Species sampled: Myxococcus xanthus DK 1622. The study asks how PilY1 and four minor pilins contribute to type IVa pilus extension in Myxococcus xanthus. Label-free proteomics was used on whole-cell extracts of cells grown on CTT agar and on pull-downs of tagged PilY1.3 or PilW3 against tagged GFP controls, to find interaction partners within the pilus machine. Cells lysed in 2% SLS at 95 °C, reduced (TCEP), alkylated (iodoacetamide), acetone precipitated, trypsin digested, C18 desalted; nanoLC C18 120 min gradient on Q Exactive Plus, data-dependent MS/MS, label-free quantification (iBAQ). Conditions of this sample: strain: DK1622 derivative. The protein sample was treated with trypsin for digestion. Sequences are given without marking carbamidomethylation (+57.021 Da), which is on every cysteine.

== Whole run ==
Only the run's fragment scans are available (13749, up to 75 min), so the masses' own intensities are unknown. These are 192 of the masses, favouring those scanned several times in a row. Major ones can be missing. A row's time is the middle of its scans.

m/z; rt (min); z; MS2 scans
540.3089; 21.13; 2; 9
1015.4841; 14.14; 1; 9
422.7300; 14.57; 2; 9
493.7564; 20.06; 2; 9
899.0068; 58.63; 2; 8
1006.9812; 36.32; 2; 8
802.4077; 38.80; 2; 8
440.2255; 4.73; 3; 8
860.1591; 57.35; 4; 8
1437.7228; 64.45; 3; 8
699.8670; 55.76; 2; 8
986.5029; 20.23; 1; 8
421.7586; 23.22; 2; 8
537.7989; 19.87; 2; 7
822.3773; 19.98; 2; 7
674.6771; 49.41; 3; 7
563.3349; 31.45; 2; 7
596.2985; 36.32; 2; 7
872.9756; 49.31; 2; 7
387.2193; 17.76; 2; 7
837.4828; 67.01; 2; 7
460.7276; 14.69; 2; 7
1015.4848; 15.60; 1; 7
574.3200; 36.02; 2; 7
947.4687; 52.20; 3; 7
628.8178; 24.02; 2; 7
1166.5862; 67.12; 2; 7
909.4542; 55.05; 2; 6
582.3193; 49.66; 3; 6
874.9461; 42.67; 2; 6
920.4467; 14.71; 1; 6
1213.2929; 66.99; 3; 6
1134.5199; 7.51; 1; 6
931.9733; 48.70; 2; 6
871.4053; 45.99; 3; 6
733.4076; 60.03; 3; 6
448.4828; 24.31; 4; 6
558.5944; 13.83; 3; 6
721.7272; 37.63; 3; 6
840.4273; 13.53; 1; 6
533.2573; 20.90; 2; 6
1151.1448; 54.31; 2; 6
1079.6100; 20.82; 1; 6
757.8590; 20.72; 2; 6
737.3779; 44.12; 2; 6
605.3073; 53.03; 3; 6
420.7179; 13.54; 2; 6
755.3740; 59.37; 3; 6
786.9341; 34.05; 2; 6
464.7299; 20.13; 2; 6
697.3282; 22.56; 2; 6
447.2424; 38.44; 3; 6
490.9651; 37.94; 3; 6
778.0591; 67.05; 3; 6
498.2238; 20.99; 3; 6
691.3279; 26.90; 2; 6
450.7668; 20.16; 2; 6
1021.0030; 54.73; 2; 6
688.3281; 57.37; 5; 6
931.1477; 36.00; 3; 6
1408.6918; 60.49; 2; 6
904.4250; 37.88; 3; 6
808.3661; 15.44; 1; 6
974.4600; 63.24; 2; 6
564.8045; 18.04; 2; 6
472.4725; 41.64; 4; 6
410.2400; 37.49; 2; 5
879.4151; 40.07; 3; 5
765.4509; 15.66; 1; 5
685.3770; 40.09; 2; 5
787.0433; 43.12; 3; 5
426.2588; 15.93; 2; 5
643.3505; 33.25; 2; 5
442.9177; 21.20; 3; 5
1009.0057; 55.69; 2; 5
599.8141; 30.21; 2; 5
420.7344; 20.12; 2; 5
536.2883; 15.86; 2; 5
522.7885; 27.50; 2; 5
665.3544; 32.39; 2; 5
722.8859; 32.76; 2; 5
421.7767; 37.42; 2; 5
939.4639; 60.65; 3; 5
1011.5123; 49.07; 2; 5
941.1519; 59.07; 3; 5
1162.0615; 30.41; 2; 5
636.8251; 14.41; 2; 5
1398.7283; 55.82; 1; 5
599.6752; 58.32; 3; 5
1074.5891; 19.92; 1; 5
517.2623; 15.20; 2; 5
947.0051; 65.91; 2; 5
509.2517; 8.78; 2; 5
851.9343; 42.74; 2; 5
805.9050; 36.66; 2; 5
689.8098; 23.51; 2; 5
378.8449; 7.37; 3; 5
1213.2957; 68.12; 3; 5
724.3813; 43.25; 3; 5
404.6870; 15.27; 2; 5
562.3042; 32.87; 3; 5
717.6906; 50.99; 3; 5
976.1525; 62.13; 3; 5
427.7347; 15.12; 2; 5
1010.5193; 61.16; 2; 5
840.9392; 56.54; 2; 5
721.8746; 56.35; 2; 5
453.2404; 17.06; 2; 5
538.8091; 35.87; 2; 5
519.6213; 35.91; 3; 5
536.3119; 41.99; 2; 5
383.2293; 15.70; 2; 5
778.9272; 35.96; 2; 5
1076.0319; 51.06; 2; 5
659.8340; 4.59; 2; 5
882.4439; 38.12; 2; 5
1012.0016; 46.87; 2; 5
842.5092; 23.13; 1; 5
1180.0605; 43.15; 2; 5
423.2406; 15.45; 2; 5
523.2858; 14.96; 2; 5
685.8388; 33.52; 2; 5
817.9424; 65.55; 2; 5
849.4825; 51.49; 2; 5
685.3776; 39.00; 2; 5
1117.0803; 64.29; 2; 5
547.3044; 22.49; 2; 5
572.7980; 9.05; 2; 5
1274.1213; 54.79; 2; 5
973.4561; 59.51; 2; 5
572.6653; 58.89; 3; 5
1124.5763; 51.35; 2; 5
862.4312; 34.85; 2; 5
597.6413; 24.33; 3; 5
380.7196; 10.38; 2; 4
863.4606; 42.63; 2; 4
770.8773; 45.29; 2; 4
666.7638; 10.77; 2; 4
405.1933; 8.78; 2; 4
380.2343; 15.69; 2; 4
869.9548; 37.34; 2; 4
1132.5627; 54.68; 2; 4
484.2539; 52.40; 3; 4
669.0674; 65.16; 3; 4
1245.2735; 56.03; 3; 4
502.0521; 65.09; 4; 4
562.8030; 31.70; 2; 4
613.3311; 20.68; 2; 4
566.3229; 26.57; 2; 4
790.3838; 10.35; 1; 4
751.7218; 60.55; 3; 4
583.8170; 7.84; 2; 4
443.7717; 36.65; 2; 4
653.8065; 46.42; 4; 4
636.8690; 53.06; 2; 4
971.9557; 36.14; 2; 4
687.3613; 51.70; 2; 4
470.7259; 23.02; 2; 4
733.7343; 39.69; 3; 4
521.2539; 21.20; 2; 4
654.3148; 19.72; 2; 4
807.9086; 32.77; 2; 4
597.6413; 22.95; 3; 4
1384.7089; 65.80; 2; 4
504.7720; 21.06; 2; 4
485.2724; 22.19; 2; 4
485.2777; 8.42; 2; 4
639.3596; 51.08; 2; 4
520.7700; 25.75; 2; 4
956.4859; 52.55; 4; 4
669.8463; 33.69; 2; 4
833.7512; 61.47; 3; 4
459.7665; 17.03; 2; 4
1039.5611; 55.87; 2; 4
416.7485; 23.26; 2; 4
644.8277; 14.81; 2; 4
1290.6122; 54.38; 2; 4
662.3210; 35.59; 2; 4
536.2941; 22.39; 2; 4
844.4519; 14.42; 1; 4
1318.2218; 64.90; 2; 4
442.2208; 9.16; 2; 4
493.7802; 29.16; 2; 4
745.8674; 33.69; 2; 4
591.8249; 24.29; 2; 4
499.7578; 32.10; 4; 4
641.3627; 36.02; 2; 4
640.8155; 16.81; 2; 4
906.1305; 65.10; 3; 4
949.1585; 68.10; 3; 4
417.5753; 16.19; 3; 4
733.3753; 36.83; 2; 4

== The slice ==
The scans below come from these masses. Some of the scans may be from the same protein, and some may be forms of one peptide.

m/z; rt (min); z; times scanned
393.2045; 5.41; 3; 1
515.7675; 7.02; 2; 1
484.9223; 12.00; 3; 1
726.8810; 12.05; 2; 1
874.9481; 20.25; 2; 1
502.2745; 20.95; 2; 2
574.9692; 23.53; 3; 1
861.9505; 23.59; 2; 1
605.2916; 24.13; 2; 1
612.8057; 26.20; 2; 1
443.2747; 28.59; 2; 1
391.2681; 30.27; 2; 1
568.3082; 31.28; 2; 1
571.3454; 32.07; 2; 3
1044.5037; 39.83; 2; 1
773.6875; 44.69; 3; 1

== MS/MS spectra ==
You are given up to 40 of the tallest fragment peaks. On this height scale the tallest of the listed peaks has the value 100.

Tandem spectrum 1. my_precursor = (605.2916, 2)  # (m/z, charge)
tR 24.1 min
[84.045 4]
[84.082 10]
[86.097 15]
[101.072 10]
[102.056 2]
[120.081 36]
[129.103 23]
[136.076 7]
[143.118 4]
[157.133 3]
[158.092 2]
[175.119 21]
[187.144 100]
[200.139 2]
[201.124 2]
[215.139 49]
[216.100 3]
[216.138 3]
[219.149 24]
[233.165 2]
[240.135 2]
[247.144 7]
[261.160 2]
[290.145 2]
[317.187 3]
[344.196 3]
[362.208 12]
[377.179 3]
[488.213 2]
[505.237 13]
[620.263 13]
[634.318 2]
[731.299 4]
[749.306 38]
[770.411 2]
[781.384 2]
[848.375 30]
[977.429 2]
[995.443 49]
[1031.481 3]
Possible sequences: {"TLFVEDQSDR": "very high"}
Matched peaks:
[84.045 4] imm E-H2O
[84.082 10] unknown
[86.097 15] imm L/I
[101.072 10] imm Q
[102.056 2] imm E
[120.081 36] imm F
[129.103 23] unknown
[136.076 7] unknown
[143.118 4] unknown
[157.133 3] unknown
[158.092 2] y(1)-NH3
[175.119 21] y(1)
[187.144 100] a(2)
[200.139 2] unknown
[201.124 2] unknown
[215.139 49] b(2)
[216.100 3] internal QS
[216.138 3] unknown
[219.149 24] internal FV-CO
[233.165 2] internal LF-CO
[240.135 2] unknown
[247.144 7] internal FV
[261.160 2] internal LF
[290.145 2] y(2)
[317.187 3] unknown
[344.196 3] b(3)-H2O
[362.208 12] b(3)
[377.179 3] y(3)
[488.213 2] y(4)-NH3
[505.237 13] y(4)
[620.263 13] y(5)
[634.318 2] unknown
[731.299 4] y(6)-H2O
[749.306 38] y(6)
[770.411 2] unknown
[781.384 2] unknown
[848.375 30] y(7)
[977.429 2] y(8)-H2O
[995.443 49] y(8)
[1031.481 3] unknown

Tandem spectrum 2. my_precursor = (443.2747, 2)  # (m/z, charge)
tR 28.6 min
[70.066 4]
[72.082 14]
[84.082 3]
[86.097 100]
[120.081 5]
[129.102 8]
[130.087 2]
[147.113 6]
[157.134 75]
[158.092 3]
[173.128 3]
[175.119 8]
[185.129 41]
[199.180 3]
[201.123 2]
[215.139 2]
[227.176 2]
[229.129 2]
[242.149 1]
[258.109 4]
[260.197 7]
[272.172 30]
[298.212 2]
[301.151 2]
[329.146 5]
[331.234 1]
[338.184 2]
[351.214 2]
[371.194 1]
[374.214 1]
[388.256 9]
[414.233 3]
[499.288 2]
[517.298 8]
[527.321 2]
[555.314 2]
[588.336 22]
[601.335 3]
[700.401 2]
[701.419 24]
Possible sequences: {"ALLAEGALK": "very high"}
Matched peaks:
[70.066 4] unknown
[72.082 14] unknown
[84.082 3] imm K-NH3
[86.097 100] imm L/I
[120.081 5] unknown
[129.102 8] y(1)-H2O
[130.087 2] y(1)-NH3
[147.113 6] y(1)
[157.134 75] a(2)
[158.092 3] unknown
[173.128 3] unknown
[175.119 8] unknown
[185.129 41] b(2)
[199.180 3] internal LL-CO
[201.123 2] unknown
[215.139 2] unknown
[227.176 2] internal LL
[229.129 2] unknown
[242.149 1] internal GAL
[258.109 4] internal AEG
[260.197 7] y(2)
[272.172 30] unknown
[298.212 2] b(3)
[301.151 2] unknown
[329.146 5] internal AEGA
[331.234 1] y(3)
[338.184 2] unknown
[351.214 2] y(7)++
[371.194 1] internal LAEG
[374.214 1] unknown
[388.256 9] y(4)
[414.233 3] unknown
[499.288 2] y(5)-H2O
[517.298 8] y(5)
[527.321 2] a(6)
[555.314 2] b(6)
[588.336 22] y(6)
[601.335 3] unknown
[700.401 2] unknown
[701.419 24] y(7)

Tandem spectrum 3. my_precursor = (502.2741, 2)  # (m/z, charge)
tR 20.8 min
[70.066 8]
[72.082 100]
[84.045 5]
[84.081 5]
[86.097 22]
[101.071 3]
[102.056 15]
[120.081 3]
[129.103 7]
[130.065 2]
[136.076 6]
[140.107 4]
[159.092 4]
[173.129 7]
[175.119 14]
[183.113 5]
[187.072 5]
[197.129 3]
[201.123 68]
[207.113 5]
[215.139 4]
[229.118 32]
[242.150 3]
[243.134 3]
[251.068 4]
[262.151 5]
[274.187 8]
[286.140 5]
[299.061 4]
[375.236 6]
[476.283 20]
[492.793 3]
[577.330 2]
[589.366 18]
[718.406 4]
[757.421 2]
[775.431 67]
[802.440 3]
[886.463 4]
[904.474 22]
Possible sequences: {"VEGELTLSR": "very high"}
Matched peaks:
[70.066 8] unknown
[72.082 100] imm V
[84.045 5] imm E-H2O
[84.081 5] unknown
[86.097 22] imm L/I
[101.071 3] unknown
[102.056 15] imm E
[120.081 3] unknown
[129.103 7] unknown
[130.065 2] unknown
[136.076 6] unknown
[140.107 4] unknown
[159.092 4] unknown
[173.129 7] unknown
[175.119 14] y(1)
[183.113 5] unknown
[187.072 5] internal EG
[197.129 3] internal LT-H2O
[201.123 68] a(2)
[207.113 5] unknown
[215.139 4] internal LT
[229.118 32] b(2)
[242.150 3] unknown
[243.134 3] internal EL
[251.068 4] unknown
[262.151 5] y(2)
[274.187 8] unknown
[286.140 5] b(3)
[299.061 4] unknown
[375.236 6] y(3)
[476.283 20] y(4)
[492.793 3] unknown
[577.330 2] unknown
[589.366 18] y(5)
[718.406 4] y(6)
[757.421 2] y(7)-H2O
[775.431 67] y(7)
[802.440 3] unknown
[886.463 4] y(8)-H2O
[904.474 22] y(8)

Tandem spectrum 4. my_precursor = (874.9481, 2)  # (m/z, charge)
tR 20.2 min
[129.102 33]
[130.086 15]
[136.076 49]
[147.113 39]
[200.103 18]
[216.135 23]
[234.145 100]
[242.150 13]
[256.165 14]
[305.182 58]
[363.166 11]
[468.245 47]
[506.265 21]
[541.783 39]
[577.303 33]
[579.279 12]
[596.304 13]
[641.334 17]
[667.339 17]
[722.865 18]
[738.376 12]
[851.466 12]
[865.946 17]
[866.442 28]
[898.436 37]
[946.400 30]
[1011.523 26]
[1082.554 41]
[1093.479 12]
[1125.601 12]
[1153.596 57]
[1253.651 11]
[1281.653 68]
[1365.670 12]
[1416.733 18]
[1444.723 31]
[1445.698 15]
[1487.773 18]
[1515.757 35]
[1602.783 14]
Possible sequences: {"AAIQAGRDDLAAQYASK": "very high"}
Matched peaks:
[129.102 33] y(1)-H2O
[130.086 15] y(1)-NH3
[136.076 49] imm Y
[147.113 39] y(1)
[200.103 18] internal QA
[216.135 23] y(2)-H2O
[234.145 100] y(2)
[242.150 13] internal IQ
[256.165 14] b(3)
[305.182 58] y(3)
[363.166 11] internal AQY
[468.245 47] y(4)
[506.265 21] b(10)++
[541.783 39] b(11)++
[577.303 33] b(12)++
[579.279 12] y(5)-NH3
[596.304 13] y(5)
[641.334 17] b(13)++
[667.339 17] y(6)
[722.865 18] b(14)++
[738.376 12] y(7)
[851.466 12] y(8)
[865.946 17] p-H2O++
[866.442 28] p-NH3++
[898.436 37] b(9)
[946.400 30] unknown
[1011.523 26] b(10)
[1082.554 41] b(11)
[1093.479 12] unknown
[1125.601 12] a(12)
[1153.596 57] b(12)
[1253.651 11] unknown
[1281.653 68] b(13)
[1365.670 12] y(13)
[1416.733 18] unknown
[1444.723 31] b(14)
[1445.698 15] unknown
[1487.773 18] unknown
[1515.757 35] b(15)
[1602.783 14] b(16)

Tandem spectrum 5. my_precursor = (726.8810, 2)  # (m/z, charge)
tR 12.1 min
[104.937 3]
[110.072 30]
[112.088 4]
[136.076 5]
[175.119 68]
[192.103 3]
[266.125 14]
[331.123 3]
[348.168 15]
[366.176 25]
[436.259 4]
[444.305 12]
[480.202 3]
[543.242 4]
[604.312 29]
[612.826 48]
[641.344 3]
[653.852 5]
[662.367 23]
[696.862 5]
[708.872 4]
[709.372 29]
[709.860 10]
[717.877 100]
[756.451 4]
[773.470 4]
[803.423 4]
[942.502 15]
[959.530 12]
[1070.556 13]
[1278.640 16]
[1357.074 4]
Possible sequences: {"EVHQGELSELRR": "very high"}
Matched peaks:
[104.937 3] unknown
[110.072 30] imm H
[112.088 4] imm R-NH3
[136.076 5] unknown
[175.119 68] y(1)
[192.103 3] unknown
[266.125 14] internal HQ
[331.123 3] unknown
[348.168 15] b(3)-H2O
[366.176 25] b(3)
[436.259 4] unknown
[444.305 12] y(3)
[480.202 3] unknown
[543.242 4] unknown
[604.312 29] y(10)-NH3++
[612.826 48] y(10)++
[641.344 3] unknown
[653.852 5] y(11)-NH3++
[662.367 23] y(11)++
[696.862 5] unknown
[708.872 4] unknown
[709.372 29] unknown
[709.860 10] unknown
[717.877 100] p-H2O++
[756.451 4] y(6)-NH3
[773.470 4] y(6)
[803.423 4] unknown
[942.502 15] y(8)-NH3
[959.530 12] y(8)
[1070.556 13] y(9)-NH3
[1278.640 16] b(11)
[1357.074 4] unknown

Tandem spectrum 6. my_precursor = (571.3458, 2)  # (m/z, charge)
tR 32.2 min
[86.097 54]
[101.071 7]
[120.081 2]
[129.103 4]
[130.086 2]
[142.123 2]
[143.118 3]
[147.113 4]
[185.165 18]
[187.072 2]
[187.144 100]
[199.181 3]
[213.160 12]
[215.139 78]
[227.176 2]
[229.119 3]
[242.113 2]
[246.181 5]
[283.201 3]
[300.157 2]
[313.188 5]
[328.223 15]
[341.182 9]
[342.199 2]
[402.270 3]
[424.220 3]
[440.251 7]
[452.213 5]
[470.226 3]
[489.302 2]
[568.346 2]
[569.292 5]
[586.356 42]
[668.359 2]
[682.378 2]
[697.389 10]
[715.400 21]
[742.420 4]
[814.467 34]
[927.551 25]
Possible sequences: {"TLIVEPSGVVK": "very high"}
Matched peaks:
[86.097 54] imm L/I
[101.071 7] unknown
[120.081 2] unknown
[129.103 4] y(1)-H2O
[130.086 2] y(1)-NH3
[142.123 2] unknown
[143.118 3] unknown
[147.113 4] y(1)
[185.165 18] internal IV-CO
[187.072 2] unknown
[187.144 100] a(2)
[199.181 3] internal LI-CO
[213.160 12] internal IV
[215.139 78] b(2)
[227.176 2] internal LI
[229.119 3] internal VE
[242.113 2] internal PSG
[246.181 5] y(2)
[283.201 3] unknown
[300.157 2] unknown
[313.188 5] unknown
[328.223 15] b(3)
[341.182 9] internal PSGV
[342.199 2] unknown
[402.270 3] y(4)
[424.220 3] unknown
[440.251 7] internal PSGVV
[452.213 5] unknown
[470.226 3] unknown
[489.302 2] y(5)
[568.346 2] y(6)-H2O
[569.292 5] unknown
[586.356 42] y(6)
[668.359 2] unknown
[682.378 2] unknown
[697.389 10] y(7)-H2O
[715.400 21] y(7)
[742.420 4] unknown
[814.467 34] y(8)
[927.551 25] y(9)

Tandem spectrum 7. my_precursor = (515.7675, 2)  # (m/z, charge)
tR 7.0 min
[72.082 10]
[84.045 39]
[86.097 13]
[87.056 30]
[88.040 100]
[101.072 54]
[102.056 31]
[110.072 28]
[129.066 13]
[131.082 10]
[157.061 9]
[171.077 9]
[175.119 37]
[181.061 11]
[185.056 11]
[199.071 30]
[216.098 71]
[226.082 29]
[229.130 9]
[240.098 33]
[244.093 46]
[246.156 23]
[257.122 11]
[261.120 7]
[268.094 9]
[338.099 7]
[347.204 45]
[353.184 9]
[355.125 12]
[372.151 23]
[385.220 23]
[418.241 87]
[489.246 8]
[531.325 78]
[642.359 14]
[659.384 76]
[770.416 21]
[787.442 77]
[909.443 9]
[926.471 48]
Possible sequences: {"NEQQLATAR": "very high"}
Matched peaks:
[72.082 10] unknown
[84.045 39] imm E-H2O
[86.097 13] imm L/I
[87.056 30] a(1)
[88.040 100] unknown
[101.072 54] imm Q
[102.056 31] imm E
[110.072 28] unknown
[129.066 13] unknown
[131.082 10] unknown
[157.061 9] unknown
[171.077 9] unknown
[175.119 37] y(1)
[181.061 11] unknown
[185.056 11] unknown
[199.071 30] unknown
[216.098 71] a(2)
[226.082 29] b(2)-H2O
[229.130 9] y(2)-NH3
[240.098 33] unknown
[244.093 46] b(2)
[246.156 23] y(2)
[257.122 11] unknown
[261.120 7] unknown
[268.094 9] unknown
[338.099 7] unknown
[347.204 45] y(3)
[353.184 9] unknown
[355.125 12] b(3)-NH3
[372.151 23] b(3)
[385.220 23] y(7)-H2O++
[418.241 87] y(4)
[489.246 8] unknown
[531.325 78] y(5)
[642.359 14] y(6)-NH3
[659.384 76] y(6)
[770.416 21] y(7)-NH3
[787.442 77] y(7)
[909.443 9] unknown
[926.471 48] unknown

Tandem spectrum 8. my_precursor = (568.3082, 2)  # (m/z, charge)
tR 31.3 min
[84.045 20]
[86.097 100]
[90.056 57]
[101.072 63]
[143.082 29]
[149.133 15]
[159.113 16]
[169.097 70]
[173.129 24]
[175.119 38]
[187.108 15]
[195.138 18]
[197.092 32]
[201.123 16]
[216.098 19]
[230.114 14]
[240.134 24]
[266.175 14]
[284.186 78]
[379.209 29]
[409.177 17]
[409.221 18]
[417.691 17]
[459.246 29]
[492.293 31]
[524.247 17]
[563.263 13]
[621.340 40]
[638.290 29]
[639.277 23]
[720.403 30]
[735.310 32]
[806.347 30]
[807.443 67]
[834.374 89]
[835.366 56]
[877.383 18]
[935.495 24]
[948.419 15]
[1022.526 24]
Possible sequences: {"LSQSVELGFR": "very high"}
Matched peaks:
[84.045 20] imm E-H2O
[86.097 100] imm L/I
[90.056 57] unknown
[101.072 63] imm Q
[143.082 29] unknown
[149.133 15] unknown
[159.113 16] unknown
[169.097 70] unknown
[173.129 24] a(2)
[175.119 38] y(1)
[187.108 15] unknown
[195.138 18] unknown
[197.092 32] unknown
[201.123 16] b(2)
[216.098 19] unknown
[230.114 14] unknown
[240.134 24] unknown
[266.175 14] unknown
[284.186 78] unknown
[379.209 29] y(3)
[409.177 17] unknown
[409.221 18] unknown
[417.691 17] unknown
[459.246 29] y(8)-H2O++
[492.293 31] y(4)
[524.247 17] unknown
[563.263 13] unknown
[621.340 40] y(5)
[638.290 29] unknown
[639.277 23] unknown
[720.403 30] y(6)
[735.310 32] unknown
[806.347 30] unknown
[807.443 67] y(7)
[834.374 89] unknown
[835.366 56] unknown
[877.383 18] unknown
[935.495 24] y(8)
[948.419 15] unknown
[1022.526 24] y(9)
Probable co-eluting peptide: VSAAAGDCEVR/2 at m/z 567.76, with b(2) 187.108, y(4) 563.263, y(6) 735.310, y(7) 806.347, y(8) 877.383, y(9) 948.419

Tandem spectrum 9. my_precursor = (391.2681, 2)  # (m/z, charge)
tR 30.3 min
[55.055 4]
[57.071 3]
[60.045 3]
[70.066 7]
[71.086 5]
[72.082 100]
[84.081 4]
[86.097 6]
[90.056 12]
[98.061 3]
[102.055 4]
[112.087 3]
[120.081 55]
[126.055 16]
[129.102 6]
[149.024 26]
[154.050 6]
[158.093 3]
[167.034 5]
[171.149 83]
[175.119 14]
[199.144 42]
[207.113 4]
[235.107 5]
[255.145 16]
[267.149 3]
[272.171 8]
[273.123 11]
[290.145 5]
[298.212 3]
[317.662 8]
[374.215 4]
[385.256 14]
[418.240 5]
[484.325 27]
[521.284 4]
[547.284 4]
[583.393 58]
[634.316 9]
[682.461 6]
Possible sequences: {"VVVVLPR": "very high"}
Matched peaks:
[55.055 4] unknown
[57.071 3] unknown
[60.045 3] unknown
[70.066 7] imm P
[71.086 5] unknown
[72.082 100] imm V
[84.081 4] unknown
[86.097 6] imm L/I
[90.056 12] unknown
[98.061 3] unknown
[102.055 4] unknown
[112.087 3] imm R-NH3
[120.081 55] unknown
[126.055 16] unknown
[129.102 6] unknown
[149.024 26] unknown
[154.050 6] unknown
[158.093 3] y(1)-NH3
[167.034 5] unknown
[171.149 83] a(2)
[175.119 14] y(1)
[199.144 42] b(2)
[207.113 4] unknown
[235.107 5] unknown
[255.145 16] y(2)-NH3
[267.149 3] unknown
[272.171 8] y(2)
[273.123 11] unknown
[290.145 5] unknown
[298.212 3] b(3)
[317.662 8] unknown
[374.215 4] unknown
[385.256 14] y(3)
[418.240 5] unknown
[484.325 27] y(4)
[521.284 4] unknown
[547.284 4] unknown
[583.393 58] y(5)
[634.316 9] unknown
[682.461 6] y(6)

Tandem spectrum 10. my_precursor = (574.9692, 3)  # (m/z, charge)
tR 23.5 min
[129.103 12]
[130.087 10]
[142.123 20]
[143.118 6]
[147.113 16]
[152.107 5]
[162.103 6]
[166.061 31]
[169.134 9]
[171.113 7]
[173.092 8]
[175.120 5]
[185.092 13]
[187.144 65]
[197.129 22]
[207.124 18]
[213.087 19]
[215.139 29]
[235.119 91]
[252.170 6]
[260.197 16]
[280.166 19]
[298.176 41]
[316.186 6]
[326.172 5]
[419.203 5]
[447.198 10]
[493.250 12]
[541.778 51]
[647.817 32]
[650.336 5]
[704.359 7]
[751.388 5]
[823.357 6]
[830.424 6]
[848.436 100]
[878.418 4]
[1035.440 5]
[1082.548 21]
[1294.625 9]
Possible sequences: {"ITTLPDPHPTSSSELK": "very high"}
Matched peaks:
[129.103 12] y(1)-H2O
[130.087 10] y(1)-NH3
[142.123 20] unknown
[143.118 6] unknown
[147.113 16] y(1)
[152.107 5] unknown
[162.103 6] unknown
[166.061 31] unknown
[169.134 9] unknown
[171.113 7] unknown
[173.092 8] unknown
[175.120 5] unknown
[185.092 13] internal PD-CO
[187.144 65] a(2)
[197.129 22] b(2)-H2O
[207.124 18] internal PH-CO
[213.087 19] internal PD
[215.139 29] b(2)
[235.119 91] internal PH
[252.170 6] unknown
[260.197 16] y(2)
[280.166 19] unknown
[298.176 41] b(3)-H2O
[316.186 6] b(3)
[326.172 5] internal LPD
[419.203 5] unknown
[447.198 10] internal PDPH
[493.250 12] y(9)++
[541.778 51] y(10)++
[647.817 32] y(12)++
[650.336 5] y(6)
[704.359 7] y(13)++
[751.388 5] y(7)
[823.357 6] unknown
[830.424 6] y(8)-H2O
[848.436 100] y(8)
[878.418 4] unknown
[1035.440 5] unknown
[1082.548 21] y(10)
[1294.625 9] y(12)

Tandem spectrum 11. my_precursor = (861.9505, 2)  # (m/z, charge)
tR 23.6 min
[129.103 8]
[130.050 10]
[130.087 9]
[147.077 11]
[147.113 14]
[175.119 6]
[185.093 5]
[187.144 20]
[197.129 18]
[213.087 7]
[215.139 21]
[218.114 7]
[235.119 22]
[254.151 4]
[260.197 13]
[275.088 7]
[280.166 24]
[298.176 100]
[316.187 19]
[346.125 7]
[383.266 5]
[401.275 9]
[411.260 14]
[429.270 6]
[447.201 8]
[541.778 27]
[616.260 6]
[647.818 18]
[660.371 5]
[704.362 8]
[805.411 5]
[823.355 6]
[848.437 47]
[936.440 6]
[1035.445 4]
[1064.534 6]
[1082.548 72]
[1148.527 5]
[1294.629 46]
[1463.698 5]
The same neutral mass as scan 10, in a different charge state and at about the same time. Recurring here: scan 10's y(1), y(2), y(8), y(10), y(10)++, y(12), y(12)++ and y(13)++.
Possible sequences: {"ITTLPDPHPTSSSELK": "very high"}
Matched peaks:
[129.103 8] y(1)-H2O
[130.050 10] unknown
[130.087 9] y(1)-NH3
[147.077 11] unknown
[147.113 14] y(1)
[175.119 6] unknown
[185.093 5] internal PD-CO
[187.144 20] a(2)
[197.129 18] b(2)-H2O
[213.087 7] internal PD
[215.139 21] b(2)
[218.114 7] unknown
[235.119 22] internal PH
[254.151 4] unknown
[260.197 13] y(2)
[275.088 7] unknown
[280.166 24] unknown
[298.176 100] b(3)-H2O
[316.187 19] b(3)
[346.125 7] unknown
[383.266 5] unknown
[401.275 9] a(4)
[411.260 14] b(4)-H2O
[429.270 6] b(4)
[447.201 8] internal PDPH
[541.778 27] y(10)++
[616.260 6] unknown
[647.818 18] y(12)++
[660.371 5] unknown
[704.362 8] y(13)++
[805.411 5] y(15)++
[823.355 6] unknown
[848.437 47] y(8)
[936.440 6] unknown
[1035.445 4] unknown
[1064.534 6] y(10)-H2O
[1082.548 72] y(10)
[1148.527 5] unknown
[1294.629 46] y(12)
[1463.698 5] b(14)

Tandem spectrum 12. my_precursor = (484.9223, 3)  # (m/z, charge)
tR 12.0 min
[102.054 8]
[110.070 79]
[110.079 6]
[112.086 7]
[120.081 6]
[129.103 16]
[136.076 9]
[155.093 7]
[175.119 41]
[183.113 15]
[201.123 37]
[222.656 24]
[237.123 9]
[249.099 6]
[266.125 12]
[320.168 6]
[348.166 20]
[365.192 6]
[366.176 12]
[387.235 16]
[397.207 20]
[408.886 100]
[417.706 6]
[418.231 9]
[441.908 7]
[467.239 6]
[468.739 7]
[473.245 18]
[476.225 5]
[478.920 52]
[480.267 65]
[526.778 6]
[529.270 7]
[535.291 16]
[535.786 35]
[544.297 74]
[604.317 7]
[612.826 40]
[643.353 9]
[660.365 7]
Same neutral mass as scan 5, at another charge and at about the same time. The peaks in common include that scan's b(3), y(1) and y(10)++.
Possible sequences: {"EVHQGELSELRR": "very high"}
Matched peaks:
[102.054 8] a(1)
[110.070 79] imm H
[110.079 6] unknown
[112.086 7] imm R-NH3
[120.081 6] unknown
[129.103 16] unknown
[136.076 9] unknown
[155.093 7] unknown
[175.119 41] y(1)
[183.113 15] unknown
[201.123 37] a(2)
[222.656 24] y(3)++
[237.123 9] unknown
[249.099 6] unknown
[266.125 12] internal HQ
[320.168 6] unknown
[348.166 20] b(3)-H2O
[365.192 6] internal VHQ
[366.176 12] b(3)
[387.235 16] y(6)++
[397.207 20] unknown
[408.886 100] y(10)+++
[417.706 6] unknown
[418.231 9] unknown
[441.908 7] y(11)+++
[467.239 6] unknown
[468.739 7] unknown
[473.245 18] unknown
[476.225 5] b(4)-H2O
[478.920 52] p-H2O+++
[480.267 65] y(8)++
[526.778 6] unknown
[529.270 7] unknown
[535.291 16] y(9)-H2O++
[535.786 35] y(9)-NH3++
[544.297 74] y(9)++
[604.317 7] y(10)-NH3++
[612.826 40] y(10)++
[643.353 9] y(5)-NH3
[660.365 7] unknown

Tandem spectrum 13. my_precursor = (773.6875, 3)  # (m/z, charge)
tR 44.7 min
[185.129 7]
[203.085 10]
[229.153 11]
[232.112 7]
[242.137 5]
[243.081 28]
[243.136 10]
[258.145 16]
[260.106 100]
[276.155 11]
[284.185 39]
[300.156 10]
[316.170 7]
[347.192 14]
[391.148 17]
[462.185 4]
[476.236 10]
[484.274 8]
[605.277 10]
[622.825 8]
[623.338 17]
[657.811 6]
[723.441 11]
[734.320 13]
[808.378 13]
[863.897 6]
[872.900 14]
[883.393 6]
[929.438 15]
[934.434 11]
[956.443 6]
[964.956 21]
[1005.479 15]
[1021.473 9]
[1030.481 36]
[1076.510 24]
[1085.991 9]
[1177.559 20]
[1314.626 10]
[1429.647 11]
Possible sequences: {"MQMALESVDHTAASIEEEAEK": "very high"}
Matched peaks:
[185.129 7] internal AL
[203.085 10] internal MA
[229.153 11] unknown
[232.112 7] a(2)
[242.137 5] unknown
[243.081 28] b(2)-NH3
[243.136 10] internal LE
[258.145 16] y(2)-H2O
[260.106 100] b(2)
[276.155 11] y(2)
[284.185 39] unknown
[300.156 10] unknown
[316.170 7] internal MAL
[347.192 14] y(3)
[391.148 17] b(3)
[462.185 4] b(4)
[476.236 10] y(4)
[484.274 8] unknown
[605.277 10] y(5)
[622.825 8] unknown
[623.338 17] unknown
[657.811 6] y(12)++
[723.441 11] unknown
[734.320 13] y(6)
[808.378 13] y(15)++
[863.897 6] y(16)-H2O++
[872.900 14] y(16)++
[883.393 6] unknown
[929.438 15] y(17)++
[934.434 11] y(8)
[956.443 6] y(18)-NH3++
[964.956 21] y(18)++
[1005.479 15] y(9)
[1021.473 9] y(19)-H2O++
[1030.481 36] y(19)++
[1076.510 24] y(10)
[1085.991 9] y(20)-NH3++
[1177.559 20] y(11)
[1314.626 10] y(12)
[1429.647 11] y(13)

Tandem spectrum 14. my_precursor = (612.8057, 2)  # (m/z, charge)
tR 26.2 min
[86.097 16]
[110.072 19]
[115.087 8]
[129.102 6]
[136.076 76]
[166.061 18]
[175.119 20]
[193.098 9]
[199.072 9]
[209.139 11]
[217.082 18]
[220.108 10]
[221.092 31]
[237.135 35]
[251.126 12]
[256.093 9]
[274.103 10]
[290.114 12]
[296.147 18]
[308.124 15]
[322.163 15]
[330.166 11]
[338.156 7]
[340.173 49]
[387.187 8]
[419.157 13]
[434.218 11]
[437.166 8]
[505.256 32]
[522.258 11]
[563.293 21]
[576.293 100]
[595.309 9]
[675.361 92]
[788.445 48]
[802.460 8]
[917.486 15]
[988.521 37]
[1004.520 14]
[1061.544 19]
Possible sequences: {"YGSELVAACVR": "very high"}
Matched peaks:
[86.097 16] imm L/I
[110.072 19] unknown
[115.087 8] unknown
[129.102 6] unknown
[136.076 76] imm Y
[166.061 18] unknown
[175.119 20] y(1)
[193.098 9] a(2)
[199.072 9] internal SE-H2O
[209.139 11] unknown
[217.082 18] internal SE
[220.108 10] unknown
[221.092 31] b(2)
[237.135 35] unknown
[251.126 12] unknown
[256.093 9] internal GSE-H2O
[274.103 10] internal GSE
[290.114 12] b(3)-H2O
[296.147 18] unknown
[308.124 15] b(3)
[322.163 15] unknown
[330.166 11] internal SEL
[338.156 7] unknown
[340.173 49] unknown
[387.187 8] internal GSEL
[419.157 13] b(4)-H2O
[434.218 11] y(3)
[437.166 8] b(4)
[505.256 32] y(4)
[522.258 11] unknown
[563.293 21] unknown
[576.293 100] y(5)
[595.309 9] unknown
[675.361 92] y(6)
[788.445 48] y(7)
[802.460 8] unknown
[917.486 15] y(8)
[988.521 37] unknown
[1004.520 14] y(9)
[1061.544 19] y(10)

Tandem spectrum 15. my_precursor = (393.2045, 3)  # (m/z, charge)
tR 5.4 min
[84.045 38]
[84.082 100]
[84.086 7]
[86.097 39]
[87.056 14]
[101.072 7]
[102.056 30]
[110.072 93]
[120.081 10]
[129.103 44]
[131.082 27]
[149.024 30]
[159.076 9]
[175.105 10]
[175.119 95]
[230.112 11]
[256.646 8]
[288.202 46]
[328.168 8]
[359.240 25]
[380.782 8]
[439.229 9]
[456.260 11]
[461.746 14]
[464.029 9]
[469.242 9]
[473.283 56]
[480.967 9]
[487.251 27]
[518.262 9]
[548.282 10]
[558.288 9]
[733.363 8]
Possible sequences: {"KTQEAM[Oxidation]NAIR": "very high"}
Matched peaks:
[84.045 38] imm E-H2O
[84.082 100] imm K-NH3
[84.086 7] unknown
[86.097 39] imm L/I
[87.056 14] imm N
[101.072 7] imm Q
[102.056 30] imm E
[110.072 93] unknown
[120.081 10] unknown
[129.103 44] unknown
[131.082 27] unknown
[149.024 30] unknown
[159.076 9] unknown
[175.105 10] unknown
[175.119 95] y(1)
[230.112 11] unknown
[256.646 8] unknown
[288.202 46] y(2)
[328.168 8] unknown
[359.240 25] y(3)
[380.782 8] unknown
[439.229 9] unknown
[456.260 11] y(4)-NH3
[461.746 14] unknown
[464.029 9] unknown
[469.242 9] b(4)-H2O
[473.283 56] y(4)
[480.967 9] unknown
[487.251 27] b(4)
[518.262 9] unknown
[548.282 10] unknown
[558.288 9] b(5)
[733.363 8] unknown

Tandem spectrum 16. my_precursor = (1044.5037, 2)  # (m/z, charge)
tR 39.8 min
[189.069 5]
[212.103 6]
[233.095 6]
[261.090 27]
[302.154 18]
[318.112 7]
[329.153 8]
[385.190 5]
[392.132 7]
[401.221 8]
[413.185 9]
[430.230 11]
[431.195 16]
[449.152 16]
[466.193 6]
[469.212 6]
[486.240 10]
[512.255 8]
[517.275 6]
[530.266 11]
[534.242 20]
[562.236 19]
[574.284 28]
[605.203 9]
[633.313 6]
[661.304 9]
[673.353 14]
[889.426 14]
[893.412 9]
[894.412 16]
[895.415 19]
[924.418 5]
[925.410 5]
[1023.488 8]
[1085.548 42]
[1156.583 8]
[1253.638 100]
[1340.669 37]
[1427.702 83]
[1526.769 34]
Possible sequences: {"MEMGLVSSPAPVSEVGSGPEK": "very high"}
Matched peaks:
[189.069 5] internal MG
[212.103 6] unknown
[233.095 6] a(2)
[261.090 27] b(2)
[302.154 18] internal MGL
[318.112 7] internal EMG
[329.153 8] unknown
[385.190 5] unknown
[392.132 7] b(3)
[401.221 8] internal MGLV
[413.185 9] unknown
[430.230 11] y(4)
[431.195 16] internal EMGL
[449.152 16] b(4)
[466.193 6] unknown
[469.212 6] unknown
[486.240 10] y(10)-NH3++
[512.255 8] unknown
[517.275 6] unknown
[530.266 11] unknown
[534.242 20] a(5)
[562.236 19] b(5)
[574.284 28] y(6)
[605.203 9] unknown
[633.313 6] a(6)
[661.304 9] b(6)
[673.353 14] y(7)
[889.426 14] y(9)
[893.412 9] unknown
[894.412 16] unknown
[895.415 19] unknown
[924.418 5] unknown
[925.410 5] unknown
[1023.488 8] unknown
[1085.548 42] y(11)
[1156.583 8] y(12)
[1253.638 100] y(13)
[1340.669 37] y(14)
[1427.702 83] y(15)
[1526.769 34] y(16)

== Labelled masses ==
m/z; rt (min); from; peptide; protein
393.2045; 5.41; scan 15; KTQEAM[Oxidation]NAIR; PspA/IM30 family protein (Q1D0I2)
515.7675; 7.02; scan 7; NEQQLATAR; PspA/IM30 family protein (Q1D0I2)
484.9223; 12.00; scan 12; EVHQGELSELRR; nhaA2
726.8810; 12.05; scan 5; EVHQGELSELRR; nhaA2
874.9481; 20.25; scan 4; AAIQAGRDDLAAQYASK; PspA/IM30 family protein (Q1D0I2)
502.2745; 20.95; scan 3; VEGELTLSR; bacP
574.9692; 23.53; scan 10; ITTLPDPHPTSSSELK; Lipoprotein (Q1CY64)
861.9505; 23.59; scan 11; ITTLPDPHPTSSSELK; Lipoprotein (Q1CY64)
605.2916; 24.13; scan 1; TLFVEDQSDR; Lipoprotein (Q1CY64)
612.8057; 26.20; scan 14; YGSELVAACVR; Saccharopine dehydrogenase NADP binding domain-containing protein (Q1D417)
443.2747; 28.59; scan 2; ALLAEGALK; Lipoprotein (Q1CY64)
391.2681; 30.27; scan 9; VVVVLPR; Right handed beta helix domain-containing protein (Q1DBT9)
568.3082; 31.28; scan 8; LSQSVELGFR; Lipoprotein (Q1CY64)
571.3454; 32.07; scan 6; TLIVEPSGVVK; bacP
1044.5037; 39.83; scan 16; MEMGLVSSPAPVSEVGSGPEK; PspA/IM30 family protein (Q1D0I2)
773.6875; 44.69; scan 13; MQMALESVDHTAASIEEEAEK; PspA/IM30 family protein (Q1D0I2)

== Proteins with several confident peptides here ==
- Scans 1, 2, 8, 10 and 11: 4 peptides of Lipoprotein (MXAN_6537, Q1CY64). These scans cover residues 161-170, 197-222 and 248-256 of its 360 residues.
- Scans 3 and 6: 2 peptides of Bactofilin BacP (bacP, Q1D3H2). These scans cover residues 40-59 of its 240 residues.
- Scans 4, 7, 13, 15 and 16: 5 peptides of PspA/IM30 family protein (MXAN_5703, Q1D0I2). These scans cover residues 75-91, 102-110, 130-139, 184-204 and 216-236 of its 245 residues.